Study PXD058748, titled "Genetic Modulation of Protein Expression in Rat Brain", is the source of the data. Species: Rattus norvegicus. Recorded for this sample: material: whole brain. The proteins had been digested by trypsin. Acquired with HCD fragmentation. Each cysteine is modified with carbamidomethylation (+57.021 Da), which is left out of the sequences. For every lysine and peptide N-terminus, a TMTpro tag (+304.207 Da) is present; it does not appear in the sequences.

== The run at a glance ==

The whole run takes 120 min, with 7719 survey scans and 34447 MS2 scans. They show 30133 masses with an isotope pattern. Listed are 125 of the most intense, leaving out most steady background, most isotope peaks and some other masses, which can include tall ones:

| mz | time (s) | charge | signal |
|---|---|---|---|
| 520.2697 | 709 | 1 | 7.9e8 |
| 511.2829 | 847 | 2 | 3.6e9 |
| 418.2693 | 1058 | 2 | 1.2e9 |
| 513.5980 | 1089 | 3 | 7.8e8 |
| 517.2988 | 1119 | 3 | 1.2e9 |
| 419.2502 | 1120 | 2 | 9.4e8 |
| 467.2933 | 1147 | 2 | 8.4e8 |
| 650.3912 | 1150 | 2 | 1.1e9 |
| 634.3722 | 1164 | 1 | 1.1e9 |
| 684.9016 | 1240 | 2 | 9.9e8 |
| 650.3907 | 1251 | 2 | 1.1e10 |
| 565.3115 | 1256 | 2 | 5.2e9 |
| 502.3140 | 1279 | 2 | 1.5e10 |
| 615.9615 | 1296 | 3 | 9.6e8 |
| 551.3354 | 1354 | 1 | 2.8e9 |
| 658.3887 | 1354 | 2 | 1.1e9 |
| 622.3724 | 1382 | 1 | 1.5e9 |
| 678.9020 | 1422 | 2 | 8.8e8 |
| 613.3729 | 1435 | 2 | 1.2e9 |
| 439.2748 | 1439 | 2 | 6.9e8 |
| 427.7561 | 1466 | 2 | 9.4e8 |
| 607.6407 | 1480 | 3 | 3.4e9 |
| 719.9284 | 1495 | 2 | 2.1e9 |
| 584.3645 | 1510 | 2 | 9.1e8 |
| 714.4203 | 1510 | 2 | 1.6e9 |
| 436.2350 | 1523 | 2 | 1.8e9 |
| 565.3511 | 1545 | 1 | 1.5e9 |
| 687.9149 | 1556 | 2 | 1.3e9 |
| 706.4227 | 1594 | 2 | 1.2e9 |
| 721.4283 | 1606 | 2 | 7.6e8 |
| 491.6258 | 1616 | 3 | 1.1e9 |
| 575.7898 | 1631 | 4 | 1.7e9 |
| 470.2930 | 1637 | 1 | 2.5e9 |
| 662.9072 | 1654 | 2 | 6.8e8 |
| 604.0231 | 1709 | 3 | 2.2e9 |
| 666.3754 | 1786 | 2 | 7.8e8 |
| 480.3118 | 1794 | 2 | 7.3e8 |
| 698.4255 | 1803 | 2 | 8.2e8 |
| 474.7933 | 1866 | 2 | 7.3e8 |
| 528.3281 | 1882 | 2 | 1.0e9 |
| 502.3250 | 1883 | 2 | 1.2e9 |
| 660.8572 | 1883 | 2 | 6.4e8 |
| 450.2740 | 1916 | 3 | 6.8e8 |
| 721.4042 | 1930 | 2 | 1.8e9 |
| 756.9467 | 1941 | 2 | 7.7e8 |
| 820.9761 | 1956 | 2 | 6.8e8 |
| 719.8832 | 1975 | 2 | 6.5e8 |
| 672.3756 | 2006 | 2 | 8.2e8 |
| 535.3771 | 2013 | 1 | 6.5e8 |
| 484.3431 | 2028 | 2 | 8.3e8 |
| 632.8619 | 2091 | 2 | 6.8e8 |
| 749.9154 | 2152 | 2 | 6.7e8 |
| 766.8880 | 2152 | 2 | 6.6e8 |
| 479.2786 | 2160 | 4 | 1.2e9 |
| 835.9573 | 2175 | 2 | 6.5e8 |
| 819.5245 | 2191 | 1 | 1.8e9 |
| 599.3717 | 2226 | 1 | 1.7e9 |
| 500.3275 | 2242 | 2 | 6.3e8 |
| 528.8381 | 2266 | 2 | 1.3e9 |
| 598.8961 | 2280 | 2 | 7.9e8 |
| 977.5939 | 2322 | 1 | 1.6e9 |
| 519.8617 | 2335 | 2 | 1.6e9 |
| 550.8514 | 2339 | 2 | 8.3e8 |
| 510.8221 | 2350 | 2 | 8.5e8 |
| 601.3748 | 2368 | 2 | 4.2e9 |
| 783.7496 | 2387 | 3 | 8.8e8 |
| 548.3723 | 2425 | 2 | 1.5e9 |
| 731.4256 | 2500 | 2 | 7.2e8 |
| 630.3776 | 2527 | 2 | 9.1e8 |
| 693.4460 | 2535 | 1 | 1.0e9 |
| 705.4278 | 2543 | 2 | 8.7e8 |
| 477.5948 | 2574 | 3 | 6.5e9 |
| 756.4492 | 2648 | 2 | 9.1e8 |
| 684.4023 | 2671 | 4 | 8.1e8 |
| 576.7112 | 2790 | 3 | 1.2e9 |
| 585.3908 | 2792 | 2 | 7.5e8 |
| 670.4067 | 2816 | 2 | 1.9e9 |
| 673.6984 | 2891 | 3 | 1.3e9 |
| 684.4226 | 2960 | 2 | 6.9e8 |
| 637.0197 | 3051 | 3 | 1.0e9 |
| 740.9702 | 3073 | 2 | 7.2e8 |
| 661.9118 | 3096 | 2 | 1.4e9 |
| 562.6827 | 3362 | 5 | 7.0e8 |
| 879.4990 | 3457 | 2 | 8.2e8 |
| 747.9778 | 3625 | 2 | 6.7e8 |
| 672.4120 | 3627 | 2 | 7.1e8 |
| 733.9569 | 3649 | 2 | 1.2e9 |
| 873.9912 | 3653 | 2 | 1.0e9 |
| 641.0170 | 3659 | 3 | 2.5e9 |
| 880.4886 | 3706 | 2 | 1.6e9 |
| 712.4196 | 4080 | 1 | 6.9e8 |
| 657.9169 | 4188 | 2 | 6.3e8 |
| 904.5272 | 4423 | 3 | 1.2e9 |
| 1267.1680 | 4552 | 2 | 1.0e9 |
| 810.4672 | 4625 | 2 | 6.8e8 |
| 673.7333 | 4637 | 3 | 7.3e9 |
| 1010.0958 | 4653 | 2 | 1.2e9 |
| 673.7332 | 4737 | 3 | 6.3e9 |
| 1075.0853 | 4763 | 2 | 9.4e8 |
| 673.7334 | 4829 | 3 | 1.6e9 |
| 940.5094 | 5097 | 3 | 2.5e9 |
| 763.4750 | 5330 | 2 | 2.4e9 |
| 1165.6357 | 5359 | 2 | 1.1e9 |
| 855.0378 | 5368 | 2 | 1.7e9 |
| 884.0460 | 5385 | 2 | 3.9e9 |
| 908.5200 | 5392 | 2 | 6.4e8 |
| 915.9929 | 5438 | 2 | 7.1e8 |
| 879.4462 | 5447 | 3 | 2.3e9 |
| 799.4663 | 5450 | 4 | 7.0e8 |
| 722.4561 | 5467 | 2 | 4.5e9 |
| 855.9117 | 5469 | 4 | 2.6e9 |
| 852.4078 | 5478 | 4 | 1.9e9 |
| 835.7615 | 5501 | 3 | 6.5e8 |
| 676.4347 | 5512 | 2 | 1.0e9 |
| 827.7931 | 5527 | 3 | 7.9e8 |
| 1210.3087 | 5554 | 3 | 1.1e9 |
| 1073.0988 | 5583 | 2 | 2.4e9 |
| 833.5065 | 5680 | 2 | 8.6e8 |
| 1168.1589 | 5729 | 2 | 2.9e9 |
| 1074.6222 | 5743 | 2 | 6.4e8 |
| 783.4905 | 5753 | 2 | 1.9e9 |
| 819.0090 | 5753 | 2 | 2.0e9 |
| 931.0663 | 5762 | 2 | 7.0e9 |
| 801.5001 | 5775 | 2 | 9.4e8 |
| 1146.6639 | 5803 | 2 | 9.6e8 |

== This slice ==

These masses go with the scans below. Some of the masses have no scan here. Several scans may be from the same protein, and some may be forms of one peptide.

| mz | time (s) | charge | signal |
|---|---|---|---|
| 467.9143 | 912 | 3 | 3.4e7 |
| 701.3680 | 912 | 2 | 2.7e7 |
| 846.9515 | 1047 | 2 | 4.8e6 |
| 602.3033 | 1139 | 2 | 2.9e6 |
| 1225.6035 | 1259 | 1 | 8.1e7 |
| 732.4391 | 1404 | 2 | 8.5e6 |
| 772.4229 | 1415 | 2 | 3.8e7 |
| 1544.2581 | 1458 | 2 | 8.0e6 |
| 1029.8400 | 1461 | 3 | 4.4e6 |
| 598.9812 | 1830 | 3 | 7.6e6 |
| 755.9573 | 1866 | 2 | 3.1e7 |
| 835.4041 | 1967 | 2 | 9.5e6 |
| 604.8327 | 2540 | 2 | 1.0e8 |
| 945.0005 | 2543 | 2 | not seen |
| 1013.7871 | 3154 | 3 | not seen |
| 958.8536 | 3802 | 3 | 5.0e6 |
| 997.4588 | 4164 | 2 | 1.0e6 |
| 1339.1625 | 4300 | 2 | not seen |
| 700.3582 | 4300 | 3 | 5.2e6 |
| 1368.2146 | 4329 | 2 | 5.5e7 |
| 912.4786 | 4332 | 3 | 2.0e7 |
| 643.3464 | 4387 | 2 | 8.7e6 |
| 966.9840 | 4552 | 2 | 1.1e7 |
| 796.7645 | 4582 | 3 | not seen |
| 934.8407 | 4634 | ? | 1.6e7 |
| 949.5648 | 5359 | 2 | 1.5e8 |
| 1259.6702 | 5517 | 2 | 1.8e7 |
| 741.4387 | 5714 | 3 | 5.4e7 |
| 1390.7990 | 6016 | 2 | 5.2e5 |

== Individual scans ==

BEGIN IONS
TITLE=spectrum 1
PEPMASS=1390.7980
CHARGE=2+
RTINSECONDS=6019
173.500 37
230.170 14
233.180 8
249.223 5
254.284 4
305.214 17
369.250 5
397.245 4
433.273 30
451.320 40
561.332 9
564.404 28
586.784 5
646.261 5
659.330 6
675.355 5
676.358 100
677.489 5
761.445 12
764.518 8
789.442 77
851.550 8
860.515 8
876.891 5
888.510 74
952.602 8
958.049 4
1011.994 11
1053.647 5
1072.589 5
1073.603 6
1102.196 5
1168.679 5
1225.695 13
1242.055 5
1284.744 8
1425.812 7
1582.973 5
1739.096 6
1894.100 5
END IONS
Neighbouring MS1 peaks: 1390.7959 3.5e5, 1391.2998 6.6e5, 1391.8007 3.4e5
Candidates, best first: {"QQDIVPSLVASIGDTTSSLLK": "near certain"}
Source protein: Vacuolar protein sorting 13 homolog C (Vps13c, A0A8I5ZMR7)
What each peak is: cleaved tag (305.214), internal IVPS (397.245), b1 (433.273), y1 (451.320), b2 (561.332), y2 (564.404), b3-NH3 (659.330), b3 (676.358), y3 (677.489), a4 (761.445), y4 (764.518), b4 (789.442), y5 (851.550), a5 (860.515), b5 (888.510), y6 (952.602), y7 (1053.647), b7 (1072.589), y8 (1168.679), y9 (1225.695), b9 (1284.744), y11 (1425.812)

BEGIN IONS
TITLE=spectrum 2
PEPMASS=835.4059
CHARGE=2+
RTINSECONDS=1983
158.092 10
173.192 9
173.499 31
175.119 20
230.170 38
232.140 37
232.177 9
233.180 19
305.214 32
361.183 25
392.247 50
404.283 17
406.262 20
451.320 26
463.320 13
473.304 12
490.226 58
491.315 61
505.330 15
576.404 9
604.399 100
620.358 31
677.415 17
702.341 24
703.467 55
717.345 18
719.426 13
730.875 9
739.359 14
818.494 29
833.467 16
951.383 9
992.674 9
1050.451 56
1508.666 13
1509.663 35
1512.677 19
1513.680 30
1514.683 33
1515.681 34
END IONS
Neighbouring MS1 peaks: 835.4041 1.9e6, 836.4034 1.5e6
Candidates, best first: {"TVDVNMTDEEGR": "near certain"}
Source protein: Acyl-CoA-binding domain-containing protein 6 (Acbd6, Q5RJK8)
What each peak is: y1-NH3 (158.092), y1 (175.119), y2 (232.140), cleaved tag (305.214), y3 (361.183), b1 (406.262), y4 (490.226), b2 (505.330), b3 (620.358), b4 (719.426), b5 (833.467), y8 (951.383), y9 (1050.451)

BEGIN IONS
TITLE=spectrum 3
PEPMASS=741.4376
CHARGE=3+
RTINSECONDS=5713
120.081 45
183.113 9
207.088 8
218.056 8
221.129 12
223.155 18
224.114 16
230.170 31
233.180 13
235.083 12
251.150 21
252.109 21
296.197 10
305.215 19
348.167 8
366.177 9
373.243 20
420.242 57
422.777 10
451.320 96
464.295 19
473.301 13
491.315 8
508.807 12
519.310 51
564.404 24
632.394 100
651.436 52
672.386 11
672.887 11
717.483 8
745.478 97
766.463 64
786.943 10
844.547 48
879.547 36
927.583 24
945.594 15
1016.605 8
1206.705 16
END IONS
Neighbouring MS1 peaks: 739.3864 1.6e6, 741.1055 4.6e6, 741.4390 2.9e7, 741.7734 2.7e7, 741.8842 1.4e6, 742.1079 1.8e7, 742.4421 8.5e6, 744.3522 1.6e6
Candidates, best first: {"DVLLVTFNHLDSIK": "near certain"}
Source protein: Protein OSCP1 (Oscp1, Q4QQS3)
What each peak is: F immonium (120.081), internal HL-CO (223.155), internal NH-CO (224.114), internal HL (251.150), internal NH (252.109), cleaved tag (305.215), internal HLD (366.177), b1 (420.242), y1 (451.320), a2 (491.315), y6++ (508.807), b2 (519.310), y2 (564.404), b3 (632.394), y3 (651.436), b9++ (672.386), b9++ isotope (672.887), a4 (717.483), b4 (745.478), y4 (766.463), b5 (844.547), y5 (879.547), b6-H2O (927.583), b6 (945.594), y6 (1016.605), b8 (1206.705)

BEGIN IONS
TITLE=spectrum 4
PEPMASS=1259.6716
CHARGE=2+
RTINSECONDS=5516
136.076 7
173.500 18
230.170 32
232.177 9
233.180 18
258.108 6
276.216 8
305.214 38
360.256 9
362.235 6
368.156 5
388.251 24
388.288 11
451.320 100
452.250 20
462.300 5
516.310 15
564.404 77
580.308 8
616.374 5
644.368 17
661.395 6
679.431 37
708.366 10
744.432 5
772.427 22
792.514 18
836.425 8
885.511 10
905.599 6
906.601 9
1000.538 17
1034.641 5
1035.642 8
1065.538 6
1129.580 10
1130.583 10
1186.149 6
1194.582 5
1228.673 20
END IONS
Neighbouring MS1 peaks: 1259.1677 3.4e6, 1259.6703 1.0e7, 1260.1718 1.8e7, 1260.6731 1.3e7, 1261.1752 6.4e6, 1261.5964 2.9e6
Candidates, best first: {"M[Oxidation]QQQLDEYQELLDIK": "near certain"}
Source protein: Prelamin-A/C (Lmna, P48679)
What each peak is: Y immonium (136.076), internal QE (258.108), cleaved tag (305.214), y1 (451.320), b1 (452.250), b2-CH4SO (516.310), y2 (564.404), b2 (580.308), b3-CH4SO (644.368), y3 (679.431), b3 (708.366), b4-CH4SO (772.427), y4 (792.514), b4 (836.425), b5-CH4SO (885.511), y5 (905.599), b6-CH4SO (1000.538), y6 (1034.641), b7-CH4SO (1129.580), b7-CH4SO isotope (1130.583)

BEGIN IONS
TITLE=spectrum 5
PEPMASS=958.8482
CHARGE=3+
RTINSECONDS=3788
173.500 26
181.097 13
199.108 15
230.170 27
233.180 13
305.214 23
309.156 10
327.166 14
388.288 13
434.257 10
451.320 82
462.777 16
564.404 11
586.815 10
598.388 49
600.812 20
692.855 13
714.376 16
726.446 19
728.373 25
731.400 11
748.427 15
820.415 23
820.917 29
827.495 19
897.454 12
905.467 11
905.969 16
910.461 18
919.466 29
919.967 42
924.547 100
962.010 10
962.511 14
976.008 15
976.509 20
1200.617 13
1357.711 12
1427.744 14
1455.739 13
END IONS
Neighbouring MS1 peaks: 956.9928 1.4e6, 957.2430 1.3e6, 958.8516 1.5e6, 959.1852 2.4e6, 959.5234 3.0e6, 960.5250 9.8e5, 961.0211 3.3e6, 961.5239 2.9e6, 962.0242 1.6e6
Candidates, best first: {"EASRPPEEPSAPSPTLPTQFK": "very likely"}
Source protein: Wolf-Hirschhorn syndrome candidate 2 (Human) (Nelfa, Q5U2N1)
What each peak is: internal PT-H2O (181.097), internal PT (199.108), cleaved tag (305.214), internal PTQ-H2O (309.156), internal PTQ (327.166), b1 (434.257), y1 (451.320), y5++ (462.777), y2 (598.388), b8++ (600.812), b10++ (692.855), y3 (726.446), b11++ (728.373), b4-NH3 (731.400), b4 (748.427), b13++ (820.415), b13++ isotope (820.917), y4 (827.495), b15-H2O++ (910.461), b15++ (919.466), b15++ isotope (919.967), y5 (924.547), b16++ (976.008), b16++ isotope (976.509), b8 (1200.617), a11 (1427.744), b11 (1455.739)

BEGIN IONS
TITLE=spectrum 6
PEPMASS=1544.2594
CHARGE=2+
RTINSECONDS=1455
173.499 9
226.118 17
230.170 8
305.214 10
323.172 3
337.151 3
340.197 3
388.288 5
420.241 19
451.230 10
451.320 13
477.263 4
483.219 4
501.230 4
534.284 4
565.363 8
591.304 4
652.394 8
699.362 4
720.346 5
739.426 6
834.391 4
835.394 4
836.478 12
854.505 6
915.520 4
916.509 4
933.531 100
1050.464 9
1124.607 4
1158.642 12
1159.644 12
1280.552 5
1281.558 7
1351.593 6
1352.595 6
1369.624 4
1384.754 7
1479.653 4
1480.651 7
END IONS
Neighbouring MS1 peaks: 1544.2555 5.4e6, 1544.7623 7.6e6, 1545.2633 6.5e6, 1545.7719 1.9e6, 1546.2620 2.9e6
Candidates, best first: {"DGGGENTDTEAQPQPQPQPPSSNK": "near certain"}
Source protein: Serine/threonine-protein phosphatase 2A 56 kDa regulatory subunit (Ppp2r5d, A0A8I6A6K6)
What each peak is: internal QP (226.118), cleaved tag (305.214), internal PQP (323.172), b1 (420.241), internal QPQP (451.230), y1 (451.320), b2 (477.263), internal PPSSN (483.219), b3 (534.284), y2 (565.363), b4 (591.304), y3 (652.394), b5 (720.346), y4 (739.426), b6 (834.391), b6 isotope (835.394), y5 (836.478), y6-H2O (915.520), y6-NH3 (916.509), y6 (933.531), b8 (1050.464), y8 (1158.642), y8 isotope (1159.644), b10 (1280.552), b10 isotope (1281.558), b11 (1351.593), b11 isotope (1352.595), b12 (1479.653), b12 isotope (1480.651)

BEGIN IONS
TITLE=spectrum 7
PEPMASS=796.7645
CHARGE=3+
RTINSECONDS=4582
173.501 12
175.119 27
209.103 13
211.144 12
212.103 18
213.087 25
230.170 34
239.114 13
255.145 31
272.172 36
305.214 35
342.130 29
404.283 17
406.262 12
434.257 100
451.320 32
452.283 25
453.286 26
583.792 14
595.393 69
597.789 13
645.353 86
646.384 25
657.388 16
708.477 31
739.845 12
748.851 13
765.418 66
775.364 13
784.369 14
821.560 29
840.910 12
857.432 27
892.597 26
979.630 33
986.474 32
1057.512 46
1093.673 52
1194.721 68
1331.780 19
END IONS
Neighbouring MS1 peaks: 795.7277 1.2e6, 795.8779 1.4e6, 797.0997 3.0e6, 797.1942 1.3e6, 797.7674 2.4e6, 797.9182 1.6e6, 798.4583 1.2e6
Candidates, best first: {"EPNPDEAHTNSAILPLLPR": "near certain"}
Source protein: Interleukin-1 receptor accessory protein-like 1 (Il1rapl1, A0A096MJW6)
What each peak is: y1 (175.119), internal AH (209.103), internal LP (211.144), internal PN (212.103), internal PD (213.087), internal HT (239.114), y2-NH3 (255.145), y2 (272.172), cleaved tag (305.214), internal PDE (342.130), a1 (406.262), b1 (434.257), y5 (595.393), b8++ (597.789), b3 (645.353), y12-H2O++ (657.388), y6 (708.477), b11-H2O++ (739.845), b11++ (748.851), b12-H2O++ (775.364), b12++ (784.369), y7 (821.560), b13++ (840.910), b5 (857.432), y8 (892.597), y9 (979.630), b6 (986.474), b7 (1057.512), y10 (1093.673), y11 (1194.721), y12 (1331.780)

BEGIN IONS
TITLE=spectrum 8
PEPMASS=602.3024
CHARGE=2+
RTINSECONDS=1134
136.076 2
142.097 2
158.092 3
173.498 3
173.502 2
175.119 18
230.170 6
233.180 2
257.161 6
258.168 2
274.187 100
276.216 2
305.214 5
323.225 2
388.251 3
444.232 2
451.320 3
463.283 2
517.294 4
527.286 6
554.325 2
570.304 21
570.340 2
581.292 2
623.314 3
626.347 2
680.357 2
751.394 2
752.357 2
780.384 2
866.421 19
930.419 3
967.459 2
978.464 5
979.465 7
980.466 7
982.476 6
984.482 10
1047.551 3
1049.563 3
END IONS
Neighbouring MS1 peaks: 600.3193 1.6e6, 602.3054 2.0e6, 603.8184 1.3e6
Candidates, best first: {"M[Oxidation]EYADVR": "near certain"}
Source protein: Geranylgeranyl transferase type-2 subunit alpha (Rabggta, Q08602)
What each peak is: Y immonium (136.076), y1-NH3 (158.092), y1 (175.119), y2-NH3 (257.161), y2 (274.187), cleaved tag (305.214), b2-CH4SO (517.294), parent-CH4SO++ (570.304), b2 (581.292), y5 (623.314), b3-CH4SO (680.357), b4-CH4SO (751.394), y6 (752.357), b5-CH4SO (866.421), b5 (930.419)

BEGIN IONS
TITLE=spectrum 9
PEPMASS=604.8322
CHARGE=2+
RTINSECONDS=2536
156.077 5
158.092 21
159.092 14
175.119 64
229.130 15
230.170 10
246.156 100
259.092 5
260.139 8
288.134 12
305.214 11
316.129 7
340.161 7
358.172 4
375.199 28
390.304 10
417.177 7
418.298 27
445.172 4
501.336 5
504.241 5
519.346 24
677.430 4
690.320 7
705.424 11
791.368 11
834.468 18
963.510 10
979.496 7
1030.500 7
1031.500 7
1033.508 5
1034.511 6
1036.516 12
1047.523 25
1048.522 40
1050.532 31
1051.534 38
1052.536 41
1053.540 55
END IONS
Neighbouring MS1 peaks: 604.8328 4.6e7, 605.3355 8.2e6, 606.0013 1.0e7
Candidates, best first: {"LTWEEAR": "near certain"}
Source protein: Brevican core protein (Bcan, P55068)
What each peak is: y1-NH3 (158.092), W immonium (159.092), y1 (175.119), y2-NH3 (229.130), y2 (246.156), internal EE (259.092), internal TW-CO (260.139), internal TW (288.134), cleaved tag (305.214), internal WE (316.129), y3-NH3 (358.172), y3 (375.199), a1 (390.304), internal TWE (417.177), b1 (418.298), internal WEE (445.172), b2-H2O (501.336), y4 (504.241), b2 (519.346), a3 (677.430), y5 (690.320), b3 (705.424), y6 (791.368), b4 (834.468), b5 (963.510)

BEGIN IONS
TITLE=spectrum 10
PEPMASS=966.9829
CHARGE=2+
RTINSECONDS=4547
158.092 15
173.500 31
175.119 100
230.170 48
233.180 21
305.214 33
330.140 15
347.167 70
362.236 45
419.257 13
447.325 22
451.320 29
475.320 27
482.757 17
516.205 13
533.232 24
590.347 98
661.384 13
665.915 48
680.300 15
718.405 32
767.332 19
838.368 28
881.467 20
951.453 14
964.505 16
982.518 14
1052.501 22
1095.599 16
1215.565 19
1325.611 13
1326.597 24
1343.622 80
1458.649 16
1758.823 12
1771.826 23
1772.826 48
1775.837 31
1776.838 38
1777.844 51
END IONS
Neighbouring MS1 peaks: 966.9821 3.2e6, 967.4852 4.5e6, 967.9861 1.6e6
Candidates, best first: {"GLDQYTLASFGEGDR": "near certain"}
Source protein: FRY microtubule binding protein (Fry, A0A096MKB4)
What each peak is: y1-NH3 (158.092), y1 (175.119), cleaved tag (305.214), y3-NH3 (330.140), y3 (347.167), b1 (362.236), a2 (447.325), b2 (475.320), y5-NH3 (516.205), y5 (533.232), b3 (590.347), y6 (680.300), b4 (718.405), y7 (767.332), y8 (838.368), b5 (881.467), y9 (951.453), b6-H2O (964.505), b6 (982.518), y10 (1052.501), b7 (1095.599), y11 (1215.565), y12-H2O (1325.611), y12-NH3 (1326.597), y12 (1343.622), y13 (1458.649)

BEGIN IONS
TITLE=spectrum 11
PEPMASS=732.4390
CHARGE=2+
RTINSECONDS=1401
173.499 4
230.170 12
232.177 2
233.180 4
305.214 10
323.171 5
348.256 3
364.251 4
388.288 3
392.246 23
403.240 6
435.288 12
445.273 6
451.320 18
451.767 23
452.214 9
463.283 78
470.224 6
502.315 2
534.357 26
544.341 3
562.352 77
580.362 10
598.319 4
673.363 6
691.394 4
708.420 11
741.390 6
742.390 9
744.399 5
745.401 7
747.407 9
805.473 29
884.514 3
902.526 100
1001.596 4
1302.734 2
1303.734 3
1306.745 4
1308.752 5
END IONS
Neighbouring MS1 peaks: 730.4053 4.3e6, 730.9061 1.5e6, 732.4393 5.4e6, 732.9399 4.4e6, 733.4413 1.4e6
Candidates, best first: {"SAVPPQEK": "near certain"}
Source protein: Calpastatin (Cast, P27321)
What each peak is: cleaved tag (305.214), internal PPQ (323.171), a1 (364.251), b1 (392.246), y4++ (403.240), a2 (435.288), b2-H2O (445.273), y1 (451.320), y5++ (451.767), internal PPQE (452.214), b2 (463.283), a3 (534.357), b3-H2O (544.341), b3 (562.352), y2 (580.362), y3-NH3 (691.394), y3 (708.420), y4 (805.473), b6 (884.514), y5 (902.526), y6 (1001.596)

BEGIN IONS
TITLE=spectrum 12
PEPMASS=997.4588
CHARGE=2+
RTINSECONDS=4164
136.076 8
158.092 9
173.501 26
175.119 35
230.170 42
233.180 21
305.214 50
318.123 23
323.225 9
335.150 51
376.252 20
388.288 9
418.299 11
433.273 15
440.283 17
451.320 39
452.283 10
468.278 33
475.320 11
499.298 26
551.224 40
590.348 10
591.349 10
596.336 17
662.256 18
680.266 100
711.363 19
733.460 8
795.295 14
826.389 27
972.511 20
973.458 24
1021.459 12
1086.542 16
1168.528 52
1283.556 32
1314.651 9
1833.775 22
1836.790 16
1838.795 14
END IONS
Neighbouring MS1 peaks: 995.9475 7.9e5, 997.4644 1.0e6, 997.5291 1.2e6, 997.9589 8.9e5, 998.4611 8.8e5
Candidates, best first: {"YQDDFLLDESECR": "near certain"}
Source protein: Serine/threonine-protein kinase DCLK1 (Dclk1, A0A8I5ZWQ8)
What each peak is: Y immonium (136.076), y1-NH3 (158.092), y1 (175.119), cleaved tag (305.214), y2-NH3 (318.123), y2 (335.150), a1 (440.283), b1 (468.278), y4 (551.224), b2 (596.336), y5-H2O (662.256), y5 (680.266), b3 (711.363), y6 (795.295), b4 (826.389), b5 (973.458), y8 (1021.459), b6 (1086.542), y9 (1168.528), y10 (1283.556), b8 (1314.651)

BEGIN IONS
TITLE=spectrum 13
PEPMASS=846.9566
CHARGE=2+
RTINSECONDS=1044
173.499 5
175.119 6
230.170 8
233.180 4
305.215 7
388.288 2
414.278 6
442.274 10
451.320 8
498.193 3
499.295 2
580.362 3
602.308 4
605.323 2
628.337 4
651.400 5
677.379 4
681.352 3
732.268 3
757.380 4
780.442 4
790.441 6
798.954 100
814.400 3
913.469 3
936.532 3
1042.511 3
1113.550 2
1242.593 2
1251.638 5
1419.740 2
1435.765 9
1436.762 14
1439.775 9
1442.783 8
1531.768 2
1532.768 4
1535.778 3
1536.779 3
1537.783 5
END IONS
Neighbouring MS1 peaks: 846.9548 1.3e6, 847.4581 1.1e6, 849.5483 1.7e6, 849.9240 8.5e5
Candidates, best first: {"HGEEGVEAEK": "near certain"}
Source protein: Damage-control phosphatase ARMT1 (Armt1, Q6AYT5)
What each peak is: cleaved tag (305.215), a1 (414.278), b1 (442.274), y1 (451.320), b2 (499.295), y2 (580.362), b3 (628.337), y3 (651.400), b4 (757.380), y4 (780.442), b5 (814.400), b6 (913.469), y6 (936.532), b7 (1042.511), b8 (1113.550), b9 (1242.593), y9 (1251.638)

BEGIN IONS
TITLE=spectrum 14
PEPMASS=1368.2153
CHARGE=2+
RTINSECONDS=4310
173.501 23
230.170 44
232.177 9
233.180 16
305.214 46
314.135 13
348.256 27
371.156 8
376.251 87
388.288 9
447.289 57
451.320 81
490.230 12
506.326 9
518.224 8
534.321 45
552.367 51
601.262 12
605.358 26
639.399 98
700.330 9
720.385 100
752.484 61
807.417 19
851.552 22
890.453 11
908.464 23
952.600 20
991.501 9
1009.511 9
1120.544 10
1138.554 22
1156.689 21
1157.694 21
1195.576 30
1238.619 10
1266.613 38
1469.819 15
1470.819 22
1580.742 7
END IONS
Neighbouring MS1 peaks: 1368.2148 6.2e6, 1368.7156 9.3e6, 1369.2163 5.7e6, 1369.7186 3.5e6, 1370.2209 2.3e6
Candidates, best first: {"AASADSTTEGAPTDGFTVLSTK": "near certain"}
Source protein: Core histone macro-H2A.1 (Macroh2a1, Q02874)
What each peak is: cleaved tag (305.214), internal PTD (314.135), a1 (348.256), internal PTDG (371.156), b1 (376.251), b2 (447.289), y1 (451.320), a3 (506.326), internal PTDGF (518.224), b3 (534.321), y2 (552.367), b4 (605.358), y3 (639.399), b5 (720.385), y4 (752.484), b6 (807.417), y5 (851.552), b7-H2O (890.453), b7 (908.464), y6 (952.600), b8-H2O (991.501), b8 (1009.511), b9-H2O (1120.544), b9 (1138.554), y8 (1156.689), y8 isotope (1157.694), b10 (1195.576), a11 (1238.619), b11 (1266.613), y11 (1469.819), y11 isotope (1470.819)

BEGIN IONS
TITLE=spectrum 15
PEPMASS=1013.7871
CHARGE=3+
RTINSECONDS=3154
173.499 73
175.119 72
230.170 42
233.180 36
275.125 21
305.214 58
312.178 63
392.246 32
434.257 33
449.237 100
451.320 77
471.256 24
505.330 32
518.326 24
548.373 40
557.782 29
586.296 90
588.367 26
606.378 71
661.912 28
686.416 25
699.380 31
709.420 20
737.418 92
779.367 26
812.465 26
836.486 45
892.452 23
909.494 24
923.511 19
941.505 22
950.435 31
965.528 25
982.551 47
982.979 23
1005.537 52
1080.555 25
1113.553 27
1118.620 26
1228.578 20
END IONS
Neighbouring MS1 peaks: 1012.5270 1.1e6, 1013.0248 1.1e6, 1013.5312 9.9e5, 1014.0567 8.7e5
Candidates, best first: {"SLTMVEDNDDEEEDGDELLHHHR": "near certain"}
Source protein: Prelamin-A/C (Lmna, P48679)
What each peak is: y1 (175.119), internal HH (275.125), cleaved tag (305.214), y2 (312.178), b1 (392.246), y3 (449.237), y7++ (471.256), b2 (505.330), y4 (586.296), b3-H2O (588.367), b3 (606.378), y5 (699.380), a4 (709.420), b4 (737.418), y6 (812.465), b5 (836.486), y7 (941.505), b6 (965.528), b7 (1080.555), y9 (1113.553), y10 (1228.578)

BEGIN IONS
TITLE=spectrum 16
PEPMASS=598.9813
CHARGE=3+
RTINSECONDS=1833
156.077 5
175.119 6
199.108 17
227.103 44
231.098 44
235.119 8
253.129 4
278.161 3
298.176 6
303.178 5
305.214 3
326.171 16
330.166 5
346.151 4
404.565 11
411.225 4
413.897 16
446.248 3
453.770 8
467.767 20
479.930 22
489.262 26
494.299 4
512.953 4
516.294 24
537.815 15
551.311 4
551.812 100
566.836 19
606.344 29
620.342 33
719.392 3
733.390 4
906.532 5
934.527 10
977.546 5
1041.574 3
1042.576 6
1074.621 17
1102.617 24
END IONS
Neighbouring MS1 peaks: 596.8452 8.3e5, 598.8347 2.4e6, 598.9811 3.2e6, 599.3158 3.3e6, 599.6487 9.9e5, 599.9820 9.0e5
Candidates, best first: {"RGESSLPAHPEVPD": "near certain"}
Source protein: LIM domain kinase 1 (Limk1, P53669)
What each peak is: internal PE-CO (199.108), internal PE (227.103), y2 (231.098), internal HP (235.119), internal SLP (298.176), cleaved tag (305.214), internal PEV (326.171), y3 (330.166), b5++ (411.225), b6++ (467.767), b7++ (516.294), b8++ (551.812), b9++ (620.342), b11++ (733.390), a6 (906.532), b6 (934.527), a8 (1074.621), b8 (1102.617)

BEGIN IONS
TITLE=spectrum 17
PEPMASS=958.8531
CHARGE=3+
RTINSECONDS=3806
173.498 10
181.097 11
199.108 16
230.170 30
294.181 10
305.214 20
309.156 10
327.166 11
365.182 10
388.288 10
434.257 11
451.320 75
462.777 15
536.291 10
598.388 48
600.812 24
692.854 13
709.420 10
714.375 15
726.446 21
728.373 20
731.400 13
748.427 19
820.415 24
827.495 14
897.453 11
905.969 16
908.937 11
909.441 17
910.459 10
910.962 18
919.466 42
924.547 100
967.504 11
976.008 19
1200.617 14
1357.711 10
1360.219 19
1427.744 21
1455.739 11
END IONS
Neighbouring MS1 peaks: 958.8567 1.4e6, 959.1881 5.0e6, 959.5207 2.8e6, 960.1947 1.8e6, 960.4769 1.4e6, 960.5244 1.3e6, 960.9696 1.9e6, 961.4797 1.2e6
Same precursor as scan 5 and at about the same time. Recurring here: scan 5's b15++, b16++, y1, y2, y3, y4, y5 and y5++.
Candidates, best first: {"EASRPPEEPSAPSPTLPTQFK": "near certain"}
Source protein: Wolf-Hirschhorn syndrome candidate 2 (Human) (Nelfa, Q5U2N1)
What each peak is: internal PT-H2O (181.097), internal PT (199.108), cleaved tag (305.214), internal PTQ-H2O (309.156), internal PTQ (327.166), b1 (434.257), y1 (451.320), y5++ (462.777), b7++ (536.291), y2 (598.388), b8++ (600.812), b10++ (692.854), y3-NH3 (709.420), y3 (726.446), b11++ (728.373), b4-NH3 (731.400), b4 (748.427), b13++ (820.415), y4 (827.495), b15-H2O++ (910.459), b15-H2O++ isotope (910.962), b15++ (919.466), y5 (924.547), b16-NH3++ (967.504), b16++ (976.008), b8 (1200.617), a11 (1427.744), b11 (1455.739)

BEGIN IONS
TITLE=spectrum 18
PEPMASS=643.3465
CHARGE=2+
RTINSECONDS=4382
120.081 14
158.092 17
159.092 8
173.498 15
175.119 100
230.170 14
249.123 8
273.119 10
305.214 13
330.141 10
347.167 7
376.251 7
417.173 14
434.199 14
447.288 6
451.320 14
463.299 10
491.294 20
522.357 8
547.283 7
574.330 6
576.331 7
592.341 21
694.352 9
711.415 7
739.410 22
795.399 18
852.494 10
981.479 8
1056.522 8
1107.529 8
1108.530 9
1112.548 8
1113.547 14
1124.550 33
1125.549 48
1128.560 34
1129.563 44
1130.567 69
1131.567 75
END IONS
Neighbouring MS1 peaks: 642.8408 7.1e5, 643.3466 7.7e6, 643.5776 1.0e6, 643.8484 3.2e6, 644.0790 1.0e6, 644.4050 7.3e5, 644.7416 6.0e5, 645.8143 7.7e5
Candidates, best first: {"WTFLSGDR": "near certain"}
Source protein: Brevican core protein (Bcan, P55068)
What each peak is: F immonium (120.081), y1-NH3 (158.092), W immonium (159.092), y1 (175.119), internal TF (249.123), y2-NH3 (273.119), cleaved tag (305.214), y3-NH3 (330.141), y3 (347.167), y4-NH3 (417.173), y4 (434.199), a1 (463.299), b1 (491.294), y5 (547.283), b2-H2O (574.330), b2 (592.341), y6 (694.352), a3 (711.415), b3 (739.410), y7 (795.399), b4 (852.494)

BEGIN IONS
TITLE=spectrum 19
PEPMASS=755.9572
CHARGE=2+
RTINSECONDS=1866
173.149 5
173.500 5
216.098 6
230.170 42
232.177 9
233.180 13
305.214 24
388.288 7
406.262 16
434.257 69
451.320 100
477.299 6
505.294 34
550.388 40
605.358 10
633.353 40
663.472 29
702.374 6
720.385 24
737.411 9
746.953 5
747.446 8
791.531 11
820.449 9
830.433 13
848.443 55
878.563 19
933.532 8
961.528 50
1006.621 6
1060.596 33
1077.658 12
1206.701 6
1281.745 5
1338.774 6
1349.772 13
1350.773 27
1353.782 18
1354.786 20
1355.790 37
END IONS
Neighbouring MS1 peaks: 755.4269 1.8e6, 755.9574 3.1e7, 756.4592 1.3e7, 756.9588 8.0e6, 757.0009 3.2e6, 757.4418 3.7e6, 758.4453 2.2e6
Candidates, best first: {"EAQSQLVK": "near certain"}
Source protein: DnaJ homolog subfamily C member 3 (Dnajc3, Q9R0T3)
What each peak is: internal QS (216.098), cleaved tag (305.214), a1 (406.262), b1 (434.257), y1 (451.320), a2 (477.299), b2 (505.294), y2 (550.388), a3 (605.358), b3 (633.353), y3 (663.472), b4-H2O (702.374), b4 (720.385), parent-H2O++ (746.953), parent-NH3++ (747.446), y4 (791.531), a5 (820.449), b5-H2O (830.433), b5 (848.443), y5 (878.563), a6 (933.532), b6 (961.528), y6 (1006.621), b7 (1060.596), y7 (1077.658)

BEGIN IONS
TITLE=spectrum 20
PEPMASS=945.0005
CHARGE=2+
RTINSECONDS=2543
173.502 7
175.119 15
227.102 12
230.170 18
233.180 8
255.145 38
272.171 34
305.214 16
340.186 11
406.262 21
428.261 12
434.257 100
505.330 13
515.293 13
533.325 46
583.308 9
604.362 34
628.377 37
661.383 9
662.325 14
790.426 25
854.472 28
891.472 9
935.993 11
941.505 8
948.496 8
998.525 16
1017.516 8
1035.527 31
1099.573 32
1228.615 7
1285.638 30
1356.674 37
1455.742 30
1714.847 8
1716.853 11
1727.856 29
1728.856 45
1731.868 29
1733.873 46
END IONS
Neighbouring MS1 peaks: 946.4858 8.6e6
Candidates, best first: {"EVAGETGSPELSGVPR": "near certain"}
Source protein: a variant or close relative of Brevican core protein (Bcan, P55068)
What each peak is: y1 (175.119), internal PE (227.102), y2-NH3 (255.145), y2 (272.171), cleaved tag (305.214), internal PEL (340.186), a1 (406.262), y4 (428.261), b1 (434.257), a2 (505.330), y5 (515.293), b2 (533.325), internal PELSGV (583.308), b3 (604.362), y6 (628.377), b4 (661.383), b5 (790.426), y8 (854.472), b6 (891.472), parent-H2O++ (935.993), y9 (941.505), b7 (948.496), y10 (998.525), b8-H2O (1017.516), b8 (1035.527), y11 (1099.573), y12 (1228.615), y13 (1285.638), y14 (1356.674), y15 (1455.742)

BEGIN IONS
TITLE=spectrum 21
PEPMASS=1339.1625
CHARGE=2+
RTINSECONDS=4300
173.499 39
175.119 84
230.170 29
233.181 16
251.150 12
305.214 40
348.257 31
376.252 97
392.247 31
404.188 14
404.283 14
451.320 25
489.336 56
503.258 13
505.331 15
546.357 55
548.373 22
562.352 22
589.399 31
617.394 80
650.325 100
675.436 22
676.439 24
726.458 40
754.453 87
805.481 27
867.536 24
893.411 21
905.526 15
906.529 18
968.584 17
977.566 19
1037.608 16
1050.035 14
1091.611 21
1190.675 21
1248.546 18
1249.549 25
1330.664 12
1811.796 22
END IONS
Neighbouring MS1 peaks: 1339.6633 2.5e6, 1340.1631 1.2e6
Candidates, best first: {"ALGAHLTSICTPEEQDFVNDR": "near certain"}
Source protein: Brevican core protein (Bcan, P55068)
What each peak is: y1 (175.119), internal HL (251.150), cleaved tag (305.214), a1 (348.257), b1 (376.252), y3 (404.188), b2 (489.336), y4 (503.258), b3 (546.357), a4 (589.399), b4 (617.394), y5 (650.325), a5 (726.458), b5 (754.453), b6 (867.536), y7 (893.411), b7 (968.584), b8-H2O (1037.608), y10 (1248.546), y10 isotope (1249.549)

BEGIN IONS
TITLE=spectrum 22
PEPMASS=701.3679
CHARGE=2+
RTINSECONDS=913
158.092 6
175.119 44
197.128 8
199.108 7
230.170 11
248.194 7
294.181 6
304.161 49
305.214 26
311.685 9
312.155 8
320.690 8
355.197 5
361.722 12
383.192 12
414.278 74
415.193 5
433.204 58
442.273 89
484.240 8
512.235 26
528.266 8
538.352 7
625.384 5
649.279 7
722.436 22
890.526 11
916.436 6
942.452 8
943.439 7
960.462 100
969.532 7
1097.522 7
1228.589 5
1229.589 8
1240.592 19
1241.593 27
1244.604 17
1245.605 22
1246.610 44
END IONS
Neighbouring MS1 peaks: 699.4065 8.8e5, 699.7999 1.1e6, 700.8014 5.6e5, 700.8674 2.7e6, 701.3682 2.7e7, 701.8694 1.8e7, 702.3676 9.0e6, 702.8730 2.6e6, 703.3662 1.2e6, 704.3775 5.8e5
Candidates, best first: {"HPTITDEER": "near certain"}
Source protein: Vesicular glutamate transporter 2 (Slc17a6, Q9JI12)
What each peak is: y1-NH3 (158.092), y1 (175.119), internal PT (199.108), y2 (304.161), cleaved tag (305.214), a1 (414.278), y3-H2O (415.193), y3 (433.204), b1 (442.273), internal PTITD (528.266), y5 (649.279), y8-H2O (942.452), y8-NH3 (943.439), y8 (960.462), b6 (969.532)

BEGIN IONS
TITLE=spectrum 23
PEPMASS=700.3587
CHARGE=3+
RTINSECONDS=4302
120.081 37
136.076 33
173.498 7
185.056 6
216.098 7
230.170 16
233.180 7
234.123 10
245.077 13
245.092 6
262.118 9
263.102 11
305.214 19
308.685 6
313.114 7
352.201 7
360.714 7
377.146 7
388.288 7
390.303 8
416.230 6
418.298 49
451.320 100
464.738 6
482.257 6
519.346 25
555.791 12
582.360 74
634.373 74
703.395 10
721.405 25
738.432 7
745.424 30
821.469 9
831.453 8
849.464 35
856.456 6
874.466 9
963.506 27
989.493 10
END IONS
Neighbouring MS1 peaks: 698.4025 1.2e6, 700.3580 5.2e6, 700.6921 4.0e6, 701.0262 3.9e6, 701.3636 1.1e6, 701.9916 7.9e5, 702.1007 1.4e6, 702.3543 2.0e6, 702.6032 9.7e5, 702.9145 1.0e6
Candidates, best first: {"LTDSQNFDEYMK": "near certain"}
Source protein: Fatty acid-binding protein, brain (Fabp7, P55051)
What each peak is: F immonium (120.081), Y immonium (136.076), internal SQ (216.098), internal NF-CO (234.123), internal DE (245.077), internal NF (262.118), internal FD (263.102), cleaved tag (305.214), internal NFD (377.146), a1 (390.303), b1 (418.298), y1 (451.320), b2 (519.346), y2 (582.360), b3 (634.373), b4-H2O (703.395), b4 (721.405), y3 (745.424), a5 (821.469), b5-H2O (831.453), b5 (849.464), y4-H2O (856.456), y4 (874.466), b6 (963.506), y5 (989.493)

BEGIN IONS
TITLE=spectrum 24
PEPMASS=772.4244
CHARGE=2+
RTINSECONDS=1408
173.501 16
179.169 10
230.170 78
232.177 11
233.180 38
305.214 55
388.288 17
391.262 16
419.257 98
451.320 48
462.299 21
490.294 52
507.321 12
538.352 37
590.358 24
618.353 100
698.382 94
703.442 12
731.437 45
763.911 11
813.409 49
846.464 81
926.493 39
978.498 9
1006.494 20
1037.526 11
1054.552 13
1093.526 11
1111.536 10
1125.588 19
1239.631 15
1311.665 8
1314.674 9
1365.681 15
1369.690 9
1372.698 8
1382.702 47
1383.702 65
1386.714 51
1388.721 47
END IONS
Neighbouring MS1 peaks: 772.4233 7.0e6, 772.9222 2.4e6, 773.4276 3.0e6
Candidates, best first: {"NAQLDCSK": "near certain"}
Source protein: Methionine adenosyltransferase 2 subunit beta (Mat2b, Q5U2R0)
What each peak is: cleaved tag (305.214), a1 (391.262), b1 (419.257), y1 (451.320), a2 (462.299), b2 (490.294), y2 (538.352), a3 (590.358), b3 (618.353), y3 (698.382), a4 (703.442), b4 (731.437), parent-NH3++ (763.911), y4 (813.409), b5 (846.464), y5 (926.493), a6 (978.498), b6 (1006.494), y6-NH3 (1037.526), y6 (1054.552), b7 (1093.526), y7 (1125.588)

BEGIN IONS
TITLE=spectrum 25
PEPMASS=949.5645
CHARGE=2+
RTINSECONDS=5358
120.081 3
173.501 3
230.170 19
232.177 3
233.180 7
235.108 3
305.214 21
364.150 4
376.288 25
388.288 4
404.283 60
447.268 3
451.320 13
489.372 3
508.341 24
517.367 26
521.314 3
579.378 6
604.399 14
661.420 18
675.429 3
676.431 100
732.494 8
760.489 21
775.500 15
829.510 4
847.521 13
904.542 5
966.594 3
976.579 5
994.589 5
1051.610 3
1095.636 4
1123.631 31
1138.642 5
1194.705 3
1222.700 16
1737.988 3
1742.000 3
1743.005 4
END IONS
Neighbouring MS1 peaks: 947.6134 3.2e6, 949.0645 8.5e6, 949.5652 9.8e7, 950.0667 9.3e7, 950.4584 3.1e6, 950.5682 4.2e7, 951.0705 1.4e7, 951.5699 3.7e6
Candidates, best first: {"VLSGVSFEVPAGK": "near certain"}
Source protein: Iron-sulfur clusters transporter ABCB7, mitochondrial (Abcb7, Q704E8)
What each peak is: F immonium (120.081), internal SF (235.108), cleaved tag (305.214), internal SFE (364.150), a1 (376.288), b1 (404.283), y1 (451.320), a2 (489.372), y2 (508.341), b2 (517.367), y3 (579.378), b3 (604.399), b4 (661.420), y4 (676.431), a5 (732.494), b5 (760.489), y5 (775.500), b6-H2O (829.510), b6 (847.521), y6 (904.542), a7 (966.594), b7-H2O (976.579), b7 (994.589), y7 (1051.610), a8 (1095.636), b8 (1123.631), y8 (1138.642), a9 (1194.705), b9 (1222.700)

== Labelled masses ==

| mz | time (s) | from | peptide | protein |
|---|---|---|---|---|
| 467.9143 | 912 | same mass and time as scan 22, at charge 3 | HPTITDEER | Slc17a6 |
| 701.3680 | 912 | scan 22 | HPTITDEER | Slc17a6 |
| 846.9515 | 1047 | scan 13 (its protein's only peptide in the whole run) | HGEEGVEAEK | Armt1 (rests on one peptide) |
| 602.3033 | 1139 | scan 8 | M[Oxidation]EYADVR | Rabggta |
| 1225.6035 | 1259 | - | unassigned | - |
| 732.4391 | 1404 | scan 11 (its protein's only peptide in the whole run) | SAVPPQEK | Cast (rests on one peptide) |
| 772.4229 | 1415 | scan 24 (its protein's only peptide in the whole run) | NAQLDCSK | Mat2b (rests on one peptide) |
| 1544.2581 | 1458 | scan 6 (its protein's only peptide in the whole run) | DGGGENTDTEAQPQPQPQPPSSNK | Ppp2r5d (rests on one peptide) |
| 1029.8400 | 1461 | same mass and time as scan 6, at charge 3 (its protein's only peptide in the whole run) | DGGGENTDTEAQPQPQPQPPSSNK | Ppp2r5d (rests on one peptide) |
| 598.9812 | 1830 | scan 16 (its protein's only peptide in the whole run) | RGESSLPAHPEVPD | Limk1 (rests on one peptide) |
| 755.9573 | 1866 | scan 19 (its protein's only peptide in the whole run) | EAQSQLVK | Dnajc3 (rests on one peptide) |
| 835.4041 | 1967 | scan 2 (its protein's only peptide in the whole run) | TVDVNMTDEEGR | Acbd6 (rests on one peptide) |
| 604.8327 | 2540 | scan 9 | LTWEEAR | Bcan |
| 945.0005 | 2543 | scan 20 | EVAGETGSPELSGVPR | a variant or close relative of Bcan |
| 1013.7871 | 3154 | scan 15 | SLTMVEDNDDEEEDGDELLHHHR | Lmna |
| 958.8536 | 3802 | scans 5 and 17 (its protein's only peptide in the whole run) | EASRPPEEPSAPSPTLPTQFK | Nelfa (rests on one peptide) |
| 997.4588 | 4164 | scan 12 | YQDDFLLDESECR | Dclk1 |
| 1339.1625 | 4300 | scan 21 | ALGAHLTSICTPEEQDFVNDR | Bcan |
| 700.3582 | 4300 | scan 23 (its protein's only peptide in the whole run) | LTDSQNFDEYMK | Fabp7 (rests on one peptide) |
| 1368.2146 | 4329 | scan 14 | AASADSTTEGAPTDGFTVLSTK | Macroh2a1 |
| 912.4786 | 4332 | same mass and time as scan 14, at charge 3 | AASADSTTEGAPTDGFTVLSTK | Macroh2a1 |
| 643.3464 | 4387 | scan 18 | WTFLSGDR | Bcan |
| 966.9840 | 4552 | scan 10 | GLDQYTLASFGEGDR | Fry |
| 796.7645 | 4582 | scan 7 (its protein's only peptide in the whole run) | EPNPDEAHTNSAILPLLPR | Il1rapl1 (rests on one peptide) |
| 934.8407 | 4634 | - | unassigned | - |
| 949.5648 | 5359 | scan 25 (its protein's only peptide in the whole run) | VLSGVSFEVPAGK | Abcb7 (rests on one peptide) |
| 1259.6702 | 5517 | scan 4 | M[Oxidation]QQQLDEYQELLDIK | Lmna |
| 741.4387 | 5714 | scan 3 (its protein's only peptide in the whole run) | DVLLVTFNHLDSIK | Oscp1 (rests on one peptide) |
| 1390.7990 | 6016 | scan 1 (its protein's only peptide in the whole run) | QQDIVPSLVASIGDTTSSLLK | Vps13c (rests on one peptide) |

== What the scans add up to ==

- Scans 4 and 15: 2 peptides of Prelamin-A/C (Lmna, P48679). These scans cover residues 352-366 and 546-568 of its 665 residues.
- Scans 9, 18, 20 and 21: 4 peptides of Brevican core protein (Bcan, P55068) or of its close relatives.